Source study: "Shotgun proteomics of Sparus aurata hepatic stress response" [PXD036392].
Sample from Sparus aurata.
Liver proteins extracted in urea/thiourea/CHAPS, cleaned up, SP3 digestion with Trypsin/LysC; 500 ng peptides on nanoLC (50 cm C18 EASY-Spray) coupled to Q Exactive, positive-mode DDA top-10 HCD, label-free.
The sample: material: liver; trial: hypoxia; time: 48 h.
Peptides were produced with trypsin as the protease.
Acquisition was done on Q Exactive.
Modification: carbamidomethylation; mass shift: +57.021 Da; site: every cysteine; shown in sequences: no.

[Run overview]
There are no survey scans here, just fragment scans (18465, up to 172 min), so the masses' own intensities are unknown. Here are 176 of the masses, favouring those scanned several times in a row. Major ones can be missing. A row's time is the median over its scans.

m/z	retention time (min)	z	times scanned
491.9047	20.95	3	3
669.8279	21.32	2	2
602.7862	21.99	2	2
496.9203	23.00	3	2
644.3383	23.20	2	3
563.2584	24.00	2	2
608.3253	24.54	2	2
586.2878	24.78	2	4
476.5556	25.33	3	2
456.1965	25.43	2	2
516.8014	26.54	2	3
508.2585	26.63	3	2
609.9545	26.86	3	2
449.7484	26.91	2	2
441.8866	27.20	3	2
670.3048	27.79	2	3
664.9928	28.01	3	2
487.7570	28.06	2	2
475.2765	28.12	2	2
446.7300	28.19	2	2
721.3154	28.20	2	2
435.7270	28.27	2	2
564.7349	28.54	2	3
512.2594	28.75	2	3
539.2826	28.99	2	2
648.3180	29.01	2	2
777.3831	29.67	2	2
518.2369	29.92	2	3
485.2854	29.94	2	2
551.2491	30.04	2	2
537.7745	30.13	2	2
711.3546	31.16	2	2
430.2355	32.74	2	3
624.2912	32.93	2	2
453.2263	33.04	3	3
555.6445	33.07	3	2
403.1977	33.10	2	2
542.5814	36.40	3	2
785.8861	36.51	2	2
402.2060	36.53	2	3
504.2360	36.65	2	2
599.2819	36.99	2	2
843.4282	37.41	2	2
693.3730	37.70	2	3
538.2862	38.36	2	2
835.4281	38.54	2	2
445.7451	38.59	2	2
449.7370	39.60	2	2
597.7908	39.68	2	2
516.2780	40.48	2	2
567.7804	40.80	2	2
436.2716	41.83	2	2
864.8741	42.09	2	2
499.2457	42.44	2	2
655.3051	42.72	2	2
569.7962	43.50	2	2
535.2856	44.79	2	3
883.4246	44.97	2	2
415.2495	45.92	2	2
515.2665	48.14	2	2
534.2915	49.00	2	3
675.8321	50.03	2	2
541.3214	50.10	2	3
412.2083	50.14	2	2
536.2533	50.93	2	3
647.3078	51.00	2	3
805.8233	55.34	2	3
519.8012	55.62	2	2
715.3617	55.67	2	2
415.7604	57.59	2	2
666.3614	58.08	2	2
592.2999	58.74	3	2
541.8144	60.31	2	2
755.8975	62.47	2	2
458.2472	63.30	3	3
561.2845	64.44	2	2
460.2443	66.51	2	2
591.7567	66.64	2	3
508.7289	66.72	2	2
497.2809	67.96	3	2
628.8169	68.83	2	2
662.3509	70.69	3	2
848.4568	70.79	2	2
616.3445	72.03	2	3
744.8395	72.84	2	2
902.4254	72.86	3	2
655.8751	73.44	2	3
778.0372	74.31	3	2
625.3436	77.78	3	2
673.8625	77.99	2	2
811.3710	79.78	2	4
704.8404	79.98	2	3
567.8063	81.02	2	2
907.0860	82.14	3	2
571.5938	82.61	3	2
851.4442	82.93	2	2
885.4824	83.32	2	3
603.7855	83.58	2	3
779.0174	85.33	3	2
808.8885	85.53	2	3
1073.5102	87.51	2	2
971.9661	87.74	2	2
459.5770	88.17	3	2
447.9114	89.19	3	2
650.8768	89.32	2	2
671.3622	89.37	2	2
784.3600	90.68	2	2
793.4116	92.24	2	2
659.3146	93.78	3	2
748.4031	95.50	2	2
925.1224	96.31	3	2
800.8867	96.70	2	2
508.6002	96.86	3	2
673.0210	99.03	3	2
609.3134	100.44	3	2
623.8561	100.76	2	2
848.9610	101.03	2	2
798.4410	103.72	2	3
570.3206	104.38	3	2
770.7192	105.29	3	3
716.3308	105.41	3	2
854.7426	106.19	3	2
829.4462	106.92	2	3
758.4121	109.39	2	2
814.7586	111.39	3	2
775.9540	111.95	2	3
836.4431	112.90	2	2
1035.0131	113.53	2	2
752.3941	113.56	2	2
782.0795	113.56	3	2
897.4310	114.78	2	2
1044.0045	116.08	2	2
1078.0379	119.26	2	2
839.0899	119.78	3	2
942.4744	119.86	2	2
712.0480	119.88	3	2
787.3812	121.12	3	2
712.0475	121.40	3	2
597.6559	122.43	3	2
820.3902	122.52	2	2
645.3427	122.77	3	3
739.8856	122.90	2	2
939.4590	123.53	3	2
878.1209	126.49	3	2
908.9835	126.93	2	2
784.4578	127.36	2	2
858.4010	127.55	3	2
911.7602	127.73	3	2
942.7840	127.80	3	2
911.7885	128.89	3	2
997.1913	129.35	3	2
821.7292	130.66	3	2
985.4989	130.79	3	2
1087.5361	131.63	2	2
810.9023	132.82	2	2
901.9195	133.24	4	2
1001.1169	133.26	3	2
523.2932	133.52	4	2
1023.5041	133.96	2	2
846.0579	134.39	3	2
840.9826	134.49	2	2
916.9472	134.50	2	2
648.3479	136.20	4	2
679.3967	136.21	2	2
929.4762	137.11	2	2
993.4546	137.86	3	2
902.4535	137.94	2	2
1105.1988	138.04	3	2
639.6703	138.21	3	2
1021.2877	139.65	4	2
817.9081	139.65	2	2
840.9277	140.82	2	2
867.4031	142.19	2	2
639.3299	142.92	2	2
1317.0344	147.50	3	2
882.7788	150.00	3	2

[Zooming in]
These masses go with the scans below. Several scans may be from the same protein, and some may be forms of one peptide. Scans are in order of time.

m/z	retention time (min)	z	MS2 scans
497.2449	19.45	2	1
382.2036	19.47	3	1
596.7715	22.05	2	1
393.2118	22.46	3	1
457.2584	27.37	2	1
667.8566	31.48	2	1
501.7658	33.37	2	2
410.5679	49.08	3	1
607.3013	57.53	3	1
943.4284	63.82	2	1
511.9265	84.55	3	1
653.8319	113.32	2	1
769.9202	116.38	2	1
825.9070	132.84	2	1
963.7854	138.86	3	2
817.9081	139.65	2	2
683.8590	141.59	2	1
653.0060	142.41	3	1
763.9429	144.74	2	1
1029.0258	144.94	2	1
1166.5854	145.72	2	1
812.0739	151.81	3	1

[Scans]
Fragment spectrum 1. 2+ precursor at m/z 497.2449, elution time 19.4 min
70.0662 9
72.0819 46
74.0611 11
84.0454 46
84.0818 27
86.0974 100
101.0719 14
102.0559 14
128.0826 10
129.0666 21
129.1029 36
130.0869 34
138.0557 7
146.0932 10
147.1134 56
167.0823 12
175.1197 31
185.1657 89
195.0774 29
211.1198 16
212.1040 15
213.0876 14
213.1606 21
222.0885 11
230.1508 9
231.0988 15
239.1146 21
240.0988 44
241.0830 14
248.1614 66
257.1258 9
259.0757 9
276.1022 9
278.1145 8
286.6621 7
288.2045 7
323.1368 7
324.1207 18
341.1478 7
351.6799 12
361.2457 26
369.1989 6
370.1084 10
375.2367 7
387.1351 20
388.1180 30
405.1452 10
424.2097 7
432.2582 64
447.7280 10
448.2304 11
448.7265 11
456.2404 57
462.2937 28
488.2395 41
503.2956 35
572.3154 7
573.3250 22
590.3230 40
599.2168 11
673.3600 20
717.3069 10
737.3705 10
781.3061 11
Potential peptides:
* QQM(+15.99)SAGSLR [firm]
Annotation:
mz,ion
175.1197,y(1)
288.2045,y(2)
375.2367,y(3)
432.2582,y(4)
503.2956,y(5)
590.3230,y(6)
737.3705,y(7)
257.1258,b(2)
572.3154,y(6)-H2O
286.6621,y(6)-H2O++
424.2097,y(8)-H2O++
239.1146,b(2)-H2O
240.0988,b(2)-NH3
387.1351,b(3)-NH3
101.0719,a(1)
488.2395,parent-H2O++
84.0454,immonium Q-NH3
86.0974,immonium L/I

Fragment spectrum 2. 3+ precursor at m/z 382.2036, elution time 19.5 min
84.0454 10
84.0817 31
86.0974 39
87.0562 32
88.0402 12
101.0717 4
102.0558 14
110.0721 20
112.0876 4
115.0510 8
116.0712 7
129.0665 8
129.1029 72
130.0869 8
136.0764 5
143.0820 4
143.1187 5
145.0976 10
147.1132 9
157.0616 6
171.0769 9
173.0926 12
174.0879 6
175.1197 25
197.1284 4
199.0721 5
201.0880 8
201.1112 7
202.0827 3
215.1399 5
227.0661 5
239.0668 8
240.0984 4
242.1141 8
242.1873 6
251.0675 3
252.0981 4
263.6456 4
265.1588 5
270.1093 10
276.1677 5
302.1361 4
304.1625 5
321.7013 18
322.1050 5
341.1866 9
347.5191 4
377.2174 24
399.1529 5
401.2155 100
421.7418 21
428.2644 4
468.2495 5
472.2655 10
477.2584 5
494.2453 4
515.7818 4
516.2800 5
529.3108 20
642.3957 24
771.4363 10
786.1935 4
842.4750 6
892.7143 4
Potential peptides:
* NSTAELKPER [firm]
Annotation:
mz,ion
175.1197,y(1)
304.1625,y(2)
401.2155,y(3)
201.1112,y(3)++
529.3108,y(4)
265.1588,y(4)++
642.3957,y(5)
321.7013,y(5)++
771.4363,y(6)
842.4750,y(7)
421.7418,y(7)++
472.2655,y(8)++
515.7818,y(9)++
202.0827,b(2)
377.2174,y(6)-H2O++
87.0562,a(1)
174.0879,a(2)
145.0976,int. TA-CO
173.0926,int. TA
201.0880,int. AE
242.1873,int. LK
302.1361,int. TAE
84.0454,immonium E-H2O
84.0817,immonium K-NH3
86.0974,immonium L/I
102.0558,immonium E
112.0876,immonium R-NH3
516.2800,y(9)++ isotope

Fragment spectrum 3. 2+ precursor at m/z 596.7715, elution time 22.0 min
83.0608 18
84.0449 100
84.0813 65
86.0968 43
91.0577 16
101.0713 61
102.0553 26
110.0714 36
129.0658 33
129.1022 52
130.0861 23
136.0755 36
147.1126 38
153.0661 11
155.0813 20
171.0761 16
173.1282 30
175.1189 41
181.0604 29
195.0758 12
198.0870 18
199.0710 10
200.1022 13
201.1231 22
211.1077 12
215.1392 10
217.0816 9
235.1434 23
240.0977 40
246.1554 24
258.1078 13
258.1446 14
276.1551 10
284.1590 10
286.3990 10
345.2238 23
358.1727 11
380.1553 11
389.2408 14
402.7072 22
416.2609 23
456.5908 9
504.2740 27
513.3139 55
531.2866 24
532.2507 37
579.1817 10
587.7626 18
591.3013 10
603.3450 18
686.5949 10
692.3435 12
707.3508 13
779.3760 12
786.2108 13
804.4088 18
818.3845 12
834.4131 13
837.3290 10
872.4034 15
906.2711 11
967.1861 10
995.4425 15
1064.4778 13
Potential peptides: no reliable match

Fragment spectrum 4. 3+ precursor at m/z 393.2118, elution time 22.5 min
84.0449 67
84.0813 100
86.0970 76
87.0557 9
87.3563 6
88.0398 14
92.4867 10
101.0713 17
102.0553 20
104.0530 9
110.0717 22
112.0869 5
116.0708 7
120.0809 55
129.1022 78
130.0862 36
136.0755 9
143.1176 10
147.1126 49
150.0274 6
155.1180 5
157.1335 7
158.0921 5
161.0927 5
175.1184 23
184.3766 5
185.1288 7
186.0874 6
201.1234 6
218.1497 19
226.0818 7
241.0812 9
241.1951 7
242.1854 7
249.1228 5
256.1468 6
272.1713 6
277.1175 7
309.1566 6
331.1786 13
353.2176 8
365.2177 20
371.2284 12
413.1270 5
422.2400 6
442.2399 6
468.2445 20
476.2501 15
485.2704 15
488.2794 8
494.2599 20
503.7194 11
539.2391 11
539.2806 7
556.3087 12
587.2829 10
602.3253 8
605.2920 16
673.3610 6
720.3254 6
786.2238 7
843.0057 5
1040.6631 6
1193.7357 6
Potential peptides:
* KLENAQEFAK [firm]
Annotation:
mz,ion
147.1126,y(1)
218.1497,y(2)
365.2177,y(3)
494.2599,y(4)
242.1854,b(2)
371.2284,b(3)
485.2704,b(4)
556.3087,b(5)
129.1022,y(1)-H2O
130.0862,y(1)-NH3
201.1234,y(2)-NH3
476.2501,y(4)-H2O
605.2920,y(5)-NH3
353.2176,b(3)-H2O
468.2445,b(4)-NH3
539.2806,b(5)-NH3
84.0449,immonium E-H2O
84.0813,immonium K-NH3
86.0970,immonium L/I
87.0557,immonium N
101.0713,immonium Q
102.0553,immonium E
120.0809,immonium F

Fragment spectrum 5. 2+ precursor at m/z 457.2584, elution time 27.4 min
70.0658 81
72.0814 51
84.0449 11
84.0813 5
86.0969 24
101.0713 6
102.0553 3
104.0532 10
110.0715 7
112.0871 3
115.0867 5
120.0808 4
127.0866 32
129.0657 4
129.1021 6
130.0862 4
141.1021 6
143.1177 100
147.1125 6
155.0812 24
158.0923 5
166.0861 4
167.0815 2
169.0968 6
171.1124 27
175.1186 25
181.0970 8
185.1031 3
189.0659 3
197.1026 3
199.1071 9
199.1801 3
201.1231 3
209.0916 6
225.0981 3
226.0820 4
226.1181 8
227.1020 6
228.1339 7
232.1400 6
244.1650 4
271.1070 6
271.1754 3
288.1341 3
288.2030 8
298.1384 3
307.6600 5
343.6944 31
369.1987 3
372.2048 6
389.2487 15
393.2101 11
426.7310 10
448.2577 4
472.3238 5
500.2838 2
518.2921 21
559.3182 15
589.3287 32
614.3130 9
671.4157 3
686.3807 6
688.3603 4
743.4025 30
Potential peptides:
* AVGPAETIR [firm]
Annotation:
mz,ion
175.1186,y(1)
288.2030,y(2)
389.2487,y(3)
518.2921,y(4)
589.3287,y(5)
686.3807,y(6)
343.6944,y(6)++
743.4025,y(7)
372.2048,y(7)++
171.1124,b(2)
228.1339,b(3)
158.0923,y(1)-NH3
271.1754,y(2)-NH3
500.2838,y(4)-H2O
143.1177,a(2)
127.0866,int. GP-CO
141.1021,int. PA-CO
155.0812,int. GP
169.0968,int. PA
226.1181,int. GPA
298.1384,int. PAE
70.0658,immonium P
72.0814,immonium V
84.0449,immonium E-H2O
86.0969,immonium L/I
102.0553,immonium E
112.0871,immonium R-NH3

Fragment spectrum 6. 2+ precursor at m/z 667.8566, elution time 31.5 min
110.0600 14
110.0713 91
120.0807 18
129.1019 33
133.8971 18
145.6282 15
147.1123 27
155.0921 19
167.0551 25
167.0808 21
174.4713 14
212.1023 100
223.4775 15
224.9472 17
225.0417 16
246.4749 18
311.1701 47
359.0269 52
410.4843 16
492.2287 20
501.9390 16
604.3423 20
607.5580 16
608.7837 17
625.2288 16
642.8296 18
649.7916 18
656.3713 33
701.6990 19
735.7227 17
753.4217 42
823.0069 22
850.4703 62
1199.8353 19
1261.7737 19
Potential peptides: none found

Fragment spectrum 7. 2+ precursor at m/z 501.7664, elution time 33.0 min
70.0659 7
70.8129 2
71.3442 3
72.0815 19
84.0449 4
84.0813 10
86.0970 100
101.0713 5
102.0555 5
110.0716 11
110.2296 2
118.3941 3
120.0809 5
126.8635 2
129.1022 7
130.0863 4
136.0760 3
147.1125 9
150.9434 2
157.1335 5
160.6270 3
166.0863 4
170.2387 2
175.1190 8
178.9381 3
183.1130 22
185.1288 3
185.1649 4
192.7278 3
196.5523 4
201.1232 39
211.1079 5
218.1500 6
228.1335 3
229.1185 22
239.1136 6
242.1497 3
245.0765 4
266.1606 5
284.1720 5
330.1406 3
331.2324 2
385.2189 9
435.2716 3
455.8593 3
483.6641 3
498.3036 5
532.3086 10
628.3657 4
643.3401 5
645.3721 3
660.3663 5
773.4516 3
Potential peptides:
* LDEFITHK [firm]
Annotation:
mz,ion
147.1125,y(1)
284.1720,y(2)
385.2189,y(3)
498.3036,y(4)
645.3721,y(5)
229.1185,b(2)
129.1022,y(1)-H2O
130.0863,y(1)-NH3
266.1606,y(2)-H2O
211.1079,b(2)-H2O
201.1232,a(2)
239.1136,int. TH
245.0765,int. DE
84.0449,immonium E-H2O
84.0813,immonium K-NH3
86.0970,immonium L/I
102.0555,immonium E
110.0716,immonium H
120.0809,immonium F

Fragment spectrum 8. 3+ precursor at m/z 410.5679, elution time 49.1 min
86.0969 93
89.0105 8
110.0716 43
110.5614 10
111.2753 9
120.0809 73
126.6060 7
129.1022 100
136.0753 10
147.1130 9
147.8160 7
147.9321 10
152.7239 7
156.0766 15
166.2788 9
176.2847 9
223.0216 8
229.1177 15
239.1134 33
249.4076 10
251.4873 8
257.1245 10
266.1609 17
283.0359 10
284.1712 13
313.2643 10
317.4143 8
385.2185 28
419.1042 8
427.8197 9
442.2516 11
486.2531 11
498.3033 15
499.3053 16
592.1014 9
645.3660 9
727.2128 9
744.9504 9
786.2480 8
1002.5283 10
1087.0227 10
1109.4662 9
Relative to scan 7, the neutral mass is about 227.16 Da heavier. Recurring here: that scan's y(1), y(2), y(3), y(4) and y(5).
Potential peptides:
* VKLDEFITHK [firm]
Annotation:
mz,ion
147.1130,y(1)
284.1712,y(2)
385.2185,y(3)
498.3033,y(4)
645.3660,y(5)
1002.5283,y(8)
129.1022,y(1)-H2O
266.1609,y(2)-H2O
313.2643,a(3)
229.1177,int. LD
239.1134,int. TH
486.2531,int. KLDE
86.0969,immonium L/I
110.0716,immonium H
120.0809,immonium F

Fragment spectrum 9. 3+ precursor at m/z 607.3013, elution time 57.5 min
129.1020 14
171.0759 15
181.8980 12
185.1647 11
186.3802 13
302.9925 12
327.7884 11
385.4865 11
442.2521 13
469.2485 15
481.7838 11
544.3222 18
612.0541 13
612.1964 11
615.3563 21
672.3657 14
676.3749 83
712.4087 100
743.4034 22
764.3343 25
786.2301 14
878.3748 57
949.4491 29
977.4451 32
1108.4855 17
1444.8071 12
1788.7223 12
Potential peptides:
* REYWENVMPASGRPK [good]
Annotation:
mz,ion
544.3222,y(5)
615.3563,y(6)
712.4087,y(7)
764.3343,b(5)
878.3748,b(6)
977.4451,b(7)
1108.4855,b(8)
129.1020,y(1)-H2O
949.4491,a(7)
469.2485,int. PASGR

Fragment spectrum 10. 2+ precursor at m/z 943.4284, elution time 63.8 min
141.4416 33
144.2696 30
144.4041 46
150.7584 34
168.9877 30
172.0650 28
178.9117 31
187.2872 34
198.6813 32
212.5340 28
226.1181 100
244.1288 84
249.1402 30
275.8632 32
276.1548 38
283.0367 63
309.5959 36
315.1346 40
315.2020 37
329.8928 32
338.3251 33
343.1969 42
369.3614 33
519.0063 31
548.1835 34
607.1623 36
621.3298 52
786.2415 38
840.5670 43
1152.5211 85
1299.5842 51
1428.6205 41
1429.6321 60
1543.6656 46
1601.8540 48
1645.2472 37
Potential peptides:
* DKVDEFSGSNADTLMEK [good]
Annotation:
mz,ion
276.1548,y(2)
621.3298,y(5)
1152.5211,y(11)
1299.5842,y(12)
1428.6205,y(13)
1543.6656,y(14)
244.1288,b(2)
343.1969,b(3)
226.1181,b(2)-H2O
315.2020,a(3)
1429.6321,y(13) isotope

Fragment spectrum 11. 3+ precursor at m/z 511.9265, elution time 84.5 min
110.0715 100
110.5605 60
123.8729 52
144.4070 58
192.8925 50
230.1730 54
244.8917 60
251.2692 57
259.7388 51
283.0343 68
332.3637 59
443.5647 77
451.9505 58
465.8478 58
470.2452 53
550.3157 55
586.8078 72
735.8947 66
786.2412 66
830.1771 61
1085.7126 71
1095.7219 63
Potential peptides: none found

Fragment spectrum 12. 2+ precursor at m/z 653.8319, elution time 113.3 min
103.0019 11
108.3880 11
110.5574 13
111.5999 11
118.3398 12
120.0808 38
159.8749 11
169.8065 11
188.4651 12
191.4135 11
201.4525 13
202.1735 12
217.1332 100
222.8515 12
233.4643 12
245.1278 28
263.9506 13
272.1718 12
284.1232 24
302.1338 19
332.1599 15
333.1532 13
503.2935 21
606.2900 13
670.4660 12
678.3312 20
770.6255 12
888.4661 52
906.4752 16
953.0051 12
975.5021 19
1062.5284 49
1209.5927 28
Potential peptides:
* PFSSPLGYWPR [firm]
Annotation:
mz,ion
272.1718,y(2)
678.3312,y(5)
888.4661,y(7)
975.5021,y(8)
1062.5284,y(9)
1209.5927,y(10)
245.1278,b(2)
332.1599,b(3)
217.1332,a(2)
120.0808,immonium F

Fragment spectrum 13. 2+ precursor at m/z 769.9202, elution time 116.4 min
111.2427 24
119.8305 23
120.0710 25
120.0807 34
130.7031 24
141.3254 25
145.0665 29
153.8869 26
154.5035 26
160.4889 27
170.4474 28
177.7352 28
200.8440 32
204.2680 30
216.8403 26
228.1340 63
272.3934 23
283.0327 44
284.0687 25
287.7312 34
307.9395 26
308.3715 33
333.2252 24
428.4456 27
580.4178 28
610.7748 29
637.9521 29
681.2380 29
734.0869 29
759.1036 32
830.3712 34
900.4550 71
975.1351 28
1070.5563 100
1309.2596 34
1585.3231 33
Potential peptides:
* LGGLQGLYSAYIQR [tentative]
Annotation:
mz,ion
900.4550,y(7)
1070.5563,y(9)
228.1340,b(3)

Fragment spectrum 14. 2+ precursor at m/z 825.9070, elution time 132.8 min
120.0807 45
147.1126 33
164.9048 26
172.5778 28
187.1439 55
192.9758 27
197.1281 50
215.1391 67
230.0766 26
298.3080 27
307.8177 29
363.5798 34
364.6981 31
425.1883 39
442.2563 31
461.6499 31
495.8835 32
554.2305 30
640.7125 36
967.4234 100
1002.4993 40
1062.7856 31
Potential peptides:
* LTLEQVNDAIEMM(+15.99)K [tentative]
* LTLEQVNDAIEM(+15.99)MK [speculative]
Annotation for the first candidate:
mz,ion
147.1126,y(1)
425.1883,y(3)
554.2305,y(4)
967.4234,y(8)
215.1391,b(2)
197.1281,b(2)-H2O
187.1439,a(2)
230.0766,int. ND

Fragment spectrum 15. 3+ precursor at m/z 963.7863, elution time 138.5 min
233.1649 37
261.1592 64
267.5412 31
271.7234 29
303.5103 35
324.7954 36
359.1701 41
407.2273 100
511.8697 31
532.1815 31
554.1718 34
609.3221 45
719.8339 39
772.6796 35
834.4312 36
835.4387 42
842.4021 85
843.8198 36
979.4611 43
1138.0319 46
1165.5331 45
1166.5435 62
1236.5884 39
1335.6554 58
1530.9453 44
Potential peptides:
* LFACQQDFSPFNVVAWHGNYTPYK [good]
Annotation:
mz,ion
407.2273,y(3)
842.4021,y(7)
979.4611,y(8)
1165.5331,y(9)
1236.5884,y(10)
1335.6554,y(11)
261.1592,b(2)
233.1649,a(2)
359.1701,int. PFN
532.1815,int. CQQD
1166.5435,y(9) isotope

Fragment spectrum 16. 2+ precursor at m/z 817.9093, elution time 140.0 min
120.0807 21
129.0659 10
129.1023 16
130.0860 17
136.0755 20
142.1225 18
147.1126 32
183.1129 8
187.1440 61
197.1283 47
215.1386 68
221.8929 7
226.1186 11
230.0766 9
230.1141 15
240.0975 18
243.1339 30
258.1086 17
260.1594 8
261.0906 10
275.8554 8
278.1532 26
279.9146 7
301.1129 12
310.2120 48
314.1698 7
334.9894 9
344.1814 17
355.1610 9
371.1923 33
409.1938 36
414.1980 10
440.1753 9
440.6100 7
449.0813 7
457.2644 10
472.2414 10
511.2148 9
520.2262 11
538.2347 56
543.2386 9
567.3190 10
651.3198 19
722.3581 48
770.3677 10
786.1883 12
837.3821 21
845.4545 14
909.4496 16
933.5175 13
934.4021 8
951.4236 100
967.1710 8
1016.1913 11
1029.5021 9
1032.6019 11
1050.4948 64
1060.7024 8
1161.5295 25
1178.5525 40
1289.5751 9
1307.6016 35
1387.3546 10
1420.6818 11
Potential peptides:
* LTLEQVNDAIEMMK [firm]
Annotation:
mz,ion
147.1126,y(1)
278.1532,y(2)
409.1938,y(3)
538.2347,y(4)
651.3198,y(5)
722.3581,y(6)
837.3821,y(7)
951.4236,y(8)
1050.4948,y(9)
1178.5525,y(10)
1307.6016,y(11)
1420.6818,y(12)
215.1386,b(2)
457.2644,b(4)
129.1023,y(1)-H2O
130.0860,y(1)-NH3
520.2262,y(4)-H2O
934.4021,y(8)-NH3
1161.5295,y(10)-NH3
1289.5751,y(11)-H2O
197.1283,b(2)-H2O
310.2120,b(3)-H2O
567.3190,b(5)-H2O
187.1440,a(2)
230.0766,int. ND
230.1141,int. EQ-CO
240.0975,int. EQ-H2O
243.1339,int. LE
258.1086,int. EQ
261.0906,int. EM
301.1129,int. NDA
314.1698,int. AIE
344.1814,int. TLE
371.1923,int. LEQ
414.1980,int. NDAI
472.2414,int. TLEQ

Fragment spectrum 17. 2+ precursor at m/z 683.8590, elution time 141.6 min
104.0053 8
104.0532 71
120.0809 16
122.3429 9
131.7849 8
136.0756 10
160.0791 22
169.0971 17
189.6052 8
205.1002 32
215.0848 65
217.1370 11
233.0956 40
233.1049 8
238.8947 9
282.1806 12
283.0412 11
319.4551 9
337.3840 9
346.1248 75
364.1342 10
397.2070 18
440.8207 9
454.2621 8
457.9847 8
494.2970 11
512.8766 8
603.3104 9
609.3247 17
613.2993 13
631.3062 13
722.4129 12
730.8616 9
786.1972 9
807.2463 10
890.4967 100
Potential peptides:
* MTMIPAIDSFLK [firm]
Annotation:
mz,ion
494.2970,y(4)
609.3247,y(5)
722.4129,y(6)
890.4967,y(8)
233.0956,b(2)
364.1342,b(3)
215.0848,b(2)-H2O
346.1248,b(3)-H2O
205.1002,a(2)
169.0971,int. PA
282.1806,int. IPA
397.2070,int. PAID
631.3062,int. PAIDSF
104.0532,immonium M
120.0809,immonium F

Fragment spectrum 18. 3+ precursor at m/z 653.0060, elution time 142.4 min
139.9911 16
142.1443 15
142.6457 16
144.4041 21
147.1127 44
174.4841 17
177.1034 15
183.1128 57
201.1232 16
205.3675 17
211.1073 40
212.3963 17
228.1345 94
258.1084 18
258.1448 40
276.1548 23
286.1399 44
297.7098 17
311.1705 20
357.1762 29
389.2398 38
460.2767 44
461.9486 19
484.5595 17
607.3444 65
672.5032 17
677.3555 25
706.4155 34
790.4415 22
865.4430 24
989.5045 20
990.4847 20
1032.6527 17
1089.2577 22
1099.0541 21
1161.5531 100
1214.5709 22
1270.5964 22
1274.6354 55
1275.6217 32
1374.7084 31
Potential peptides:
* LNAGEVVIGDGGFVFALEK plus a sodium ion in place of a proton (+21.982 Da), site not determined [good]
Annotation:
mz,ion
147.1127,y(1)
276.1548,y(2)
389.2398,y(3)
460.2767,y(4)
607.3444,y(5)
706.4155,y(6)
1161.5531,y(11)
1274.6354,y(12)
865.4430,y(17)++
228.1345,b(2)
990.4847,b(10)
258.1448,y(2)-H2O
211.1073,b(2)-NH3
258.1084,int. AGE
286.1399,int. GEV
357.1762,int. AGEV

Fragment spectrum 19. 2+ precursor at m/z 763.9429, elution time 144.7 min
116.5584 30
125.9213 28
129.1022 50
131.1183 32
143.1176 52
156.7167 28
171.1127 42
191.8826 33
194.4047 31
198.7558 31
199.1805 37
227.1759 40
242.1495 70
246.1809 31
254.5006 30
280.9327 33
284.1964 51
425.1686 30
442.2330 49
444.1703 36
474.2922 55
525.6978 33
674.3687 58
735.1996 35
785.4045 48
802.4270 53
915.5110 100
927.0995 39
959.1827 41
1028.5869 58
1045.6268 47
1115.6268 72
Potential peptides:
* GLLQSLLQAEDIVK [firm]
Annotation:
mz,ion
246.1809,y(2)
474.2922,y(4)
674.3687,y(6)
802.4270,y(7)
915.5110,y(8)
1028.5869,y(9)
1115.6268,y(10)
171.1127,b(2)
284.1964,b(3)
129.1022,y(1)-H2O
785.4045,y(7)-NH3
143.1176,a(2)
199.1805,int. LL-CO
227.1759,int. LL
242.1495,int. LQ
444.1703,int. QAED

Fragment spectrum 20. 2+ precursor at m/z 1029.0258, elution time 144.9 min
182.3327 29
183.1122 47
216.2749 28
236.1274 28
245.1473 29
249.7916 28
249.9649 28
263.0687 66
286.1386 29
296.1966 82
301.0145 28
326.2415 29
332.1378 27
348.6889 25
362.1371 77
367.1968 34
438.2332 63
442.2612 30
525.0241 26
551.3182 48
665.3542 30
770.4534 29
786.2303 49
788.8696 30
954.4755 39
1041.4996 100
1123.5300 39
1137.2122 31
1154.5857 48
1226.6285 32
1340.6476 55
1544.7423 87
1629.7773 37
Potential peptides:
* VTIAQGFDALSSMANIAGYK [good]
Annotation:
mz,ion
367.1968,y(3)
438.2332,y(4)
551.3182,y(5)
665.3542,y(6)
954.4755,y(9)
1041.4996,y(10)
1154.5857,y(11)
1340.6476,y(13)
1544.7423,y(15)
183.1122,b(2)-H2O
296.1966,b(3)-H2O

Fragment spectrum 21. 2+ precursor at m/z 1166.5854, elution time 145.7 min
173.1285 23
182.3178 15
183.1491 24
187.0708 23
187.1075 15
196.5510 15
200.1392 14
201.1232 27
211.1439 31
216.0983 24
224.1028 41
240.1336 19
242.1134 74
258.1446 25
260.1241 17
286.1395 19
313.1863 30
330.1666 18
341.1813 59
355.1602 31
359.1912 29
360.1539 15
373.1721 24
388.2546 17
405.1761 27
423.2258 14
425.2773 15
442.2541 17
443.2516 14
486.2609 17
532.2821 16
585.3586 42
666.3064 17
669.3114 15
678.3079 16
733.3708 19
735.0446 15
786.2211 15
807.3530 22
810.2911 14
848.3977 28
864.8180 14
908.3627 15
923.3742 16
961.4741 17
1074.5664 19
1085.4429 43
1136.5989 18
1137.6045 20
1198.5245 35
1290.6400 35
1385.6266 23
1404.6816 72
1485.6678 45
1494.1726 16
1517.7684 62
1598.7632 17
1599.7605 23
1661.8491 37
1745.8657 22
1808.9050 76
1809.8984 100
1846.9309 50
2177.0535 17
Potential peptides:
* GEVSITDLINSELLDETDLQK [good]
Annotation:
mz,ion
388.2546,y(3)
733.3708,y(6)
848.3977,y(7)
961.4741,y(8)
1074.5664,y(9)
1290.6400,y(11)
1404.6816,y(12)
1517.7684,y(13)
1745.8657,y(15)
1846.9309,y(16)
187.0708,b(2)
286.1395,b(3)
373.1721,b(4)
355.1602,b(4)-H2O
258.1446,a(3)
330.1666,int. ITD
443.2516,int. ITDL

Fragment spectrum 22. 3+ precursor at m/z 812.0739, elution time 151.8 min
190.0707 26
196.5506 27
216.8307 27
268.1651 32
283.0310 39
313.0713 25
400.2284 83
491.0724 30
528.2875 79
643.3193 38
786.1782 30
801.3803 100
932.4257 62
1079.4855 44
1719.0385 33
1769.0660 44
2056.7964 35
Potential peptides:
* ALTLALTDWLQEFMSADQPGAR [good]
Annotation:
mz,ion
400.2284,y(4)
528.2875,y(5)
643.3193,y(6)
801.3803,y(8)
932.4257,y(9)
1079.4855,y(10)
268.1651,b(3)-H2O

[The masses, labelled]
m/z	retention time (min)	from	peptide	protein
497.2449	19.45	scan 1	QQM(+15.99)SAGSLR	AMDHD1
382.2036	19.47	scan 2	NSTAELKPER	HGD
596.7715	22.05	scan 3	unknown	-
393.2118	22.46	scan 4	KLENAQEFAK	Trans-1,2-dihydrobenzene-1,2-diol dehydrogenase (A0A671VNL1)
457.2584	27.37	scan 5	AVGPAETIR	AMDHD1
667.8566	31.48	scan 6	unknown	-
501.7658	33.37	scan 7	LDEFITHK	Alcohol dehydrogenase 1-like (A0A671WYC0)
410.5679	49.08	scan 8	VKLDEFITHK	Alcohol dehydrogenase 1-like (A0A671WYC0)
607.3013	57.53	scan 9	REYWENVMPASGRPK	BHMT
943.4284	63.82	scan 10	DKVDEFSGSNADTLMEK	txnb
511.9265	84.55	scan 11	unknown	-
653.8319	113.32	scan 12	PFSSPLGYWPR	CEL
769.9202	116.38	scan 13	LGGLQGLYSAYIQR (uncertain)	DSP, if the peptide is right
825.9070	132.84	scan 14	LTLEQVNDAIEMM(+15.99)K (site uncertain)	Alcohol dehydrogenase 1-like (A0A671WYC0)
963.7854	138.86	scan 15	LFACQQDFSPFNVVAWHGNYTPYK	HGD
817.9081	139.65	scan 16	LTLEQVNDAIEMMK	Alcohol dehydrogenase 1-like (A0A671WYC0)
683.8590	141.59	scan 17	MTMIPAIDSFLK	Glutathione S-transferase (A0A671YM61)
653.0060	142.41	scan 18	LNAGEVVIGDGGFVFALEK + a sodium ion in place of a proton (+21.982 Da) (site open)	BHMT
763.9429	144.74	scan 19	GLLQSLLQAEDIVK	DSP
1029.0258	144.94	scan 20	VTIAQGFDALSSMANIAGYK	NNT
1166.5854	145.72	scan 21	GEVSITDLINSELLDETDLQK	DSP
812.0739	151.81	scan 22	ALTLALTDWLQEFMSADQPGAR	ogal

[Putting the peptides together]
- Scans 1 and 5: 2 peptides of Probable imidazolonepropionase (AMDHD1, A0A671WWB4). These scans cover residues 52-60 and 217-225 of its 432 residues.
- Scans 2 and 15: 2 peptides of Homogentisate 1,2-dioxygenase (HGD, A0A671WMF0). These scans cover residues 263-286 and 391-400 of its 453 residues.
- Scans 7, 8, 14 and 16: 3 peptides of Alcohol dehydrogenase 1-like (LOC115566408, A0A671WYC0). These scans cover residues 372-395 of its 409 residues.
- Scans 9 and 18: 2 peptides of Betaine homocysteine methyltransferase (BHMT, Q1KMD2). These scans cover residues 12-30 and 342-356 of its 401 residues.
- Scans 19 and 21: 2 peptides of Desmoplakin (DSP, A0A671Y523). These scans cover residues 780-793 and 2060-2080 of its 2715 residues. Scan 13 may belong here too.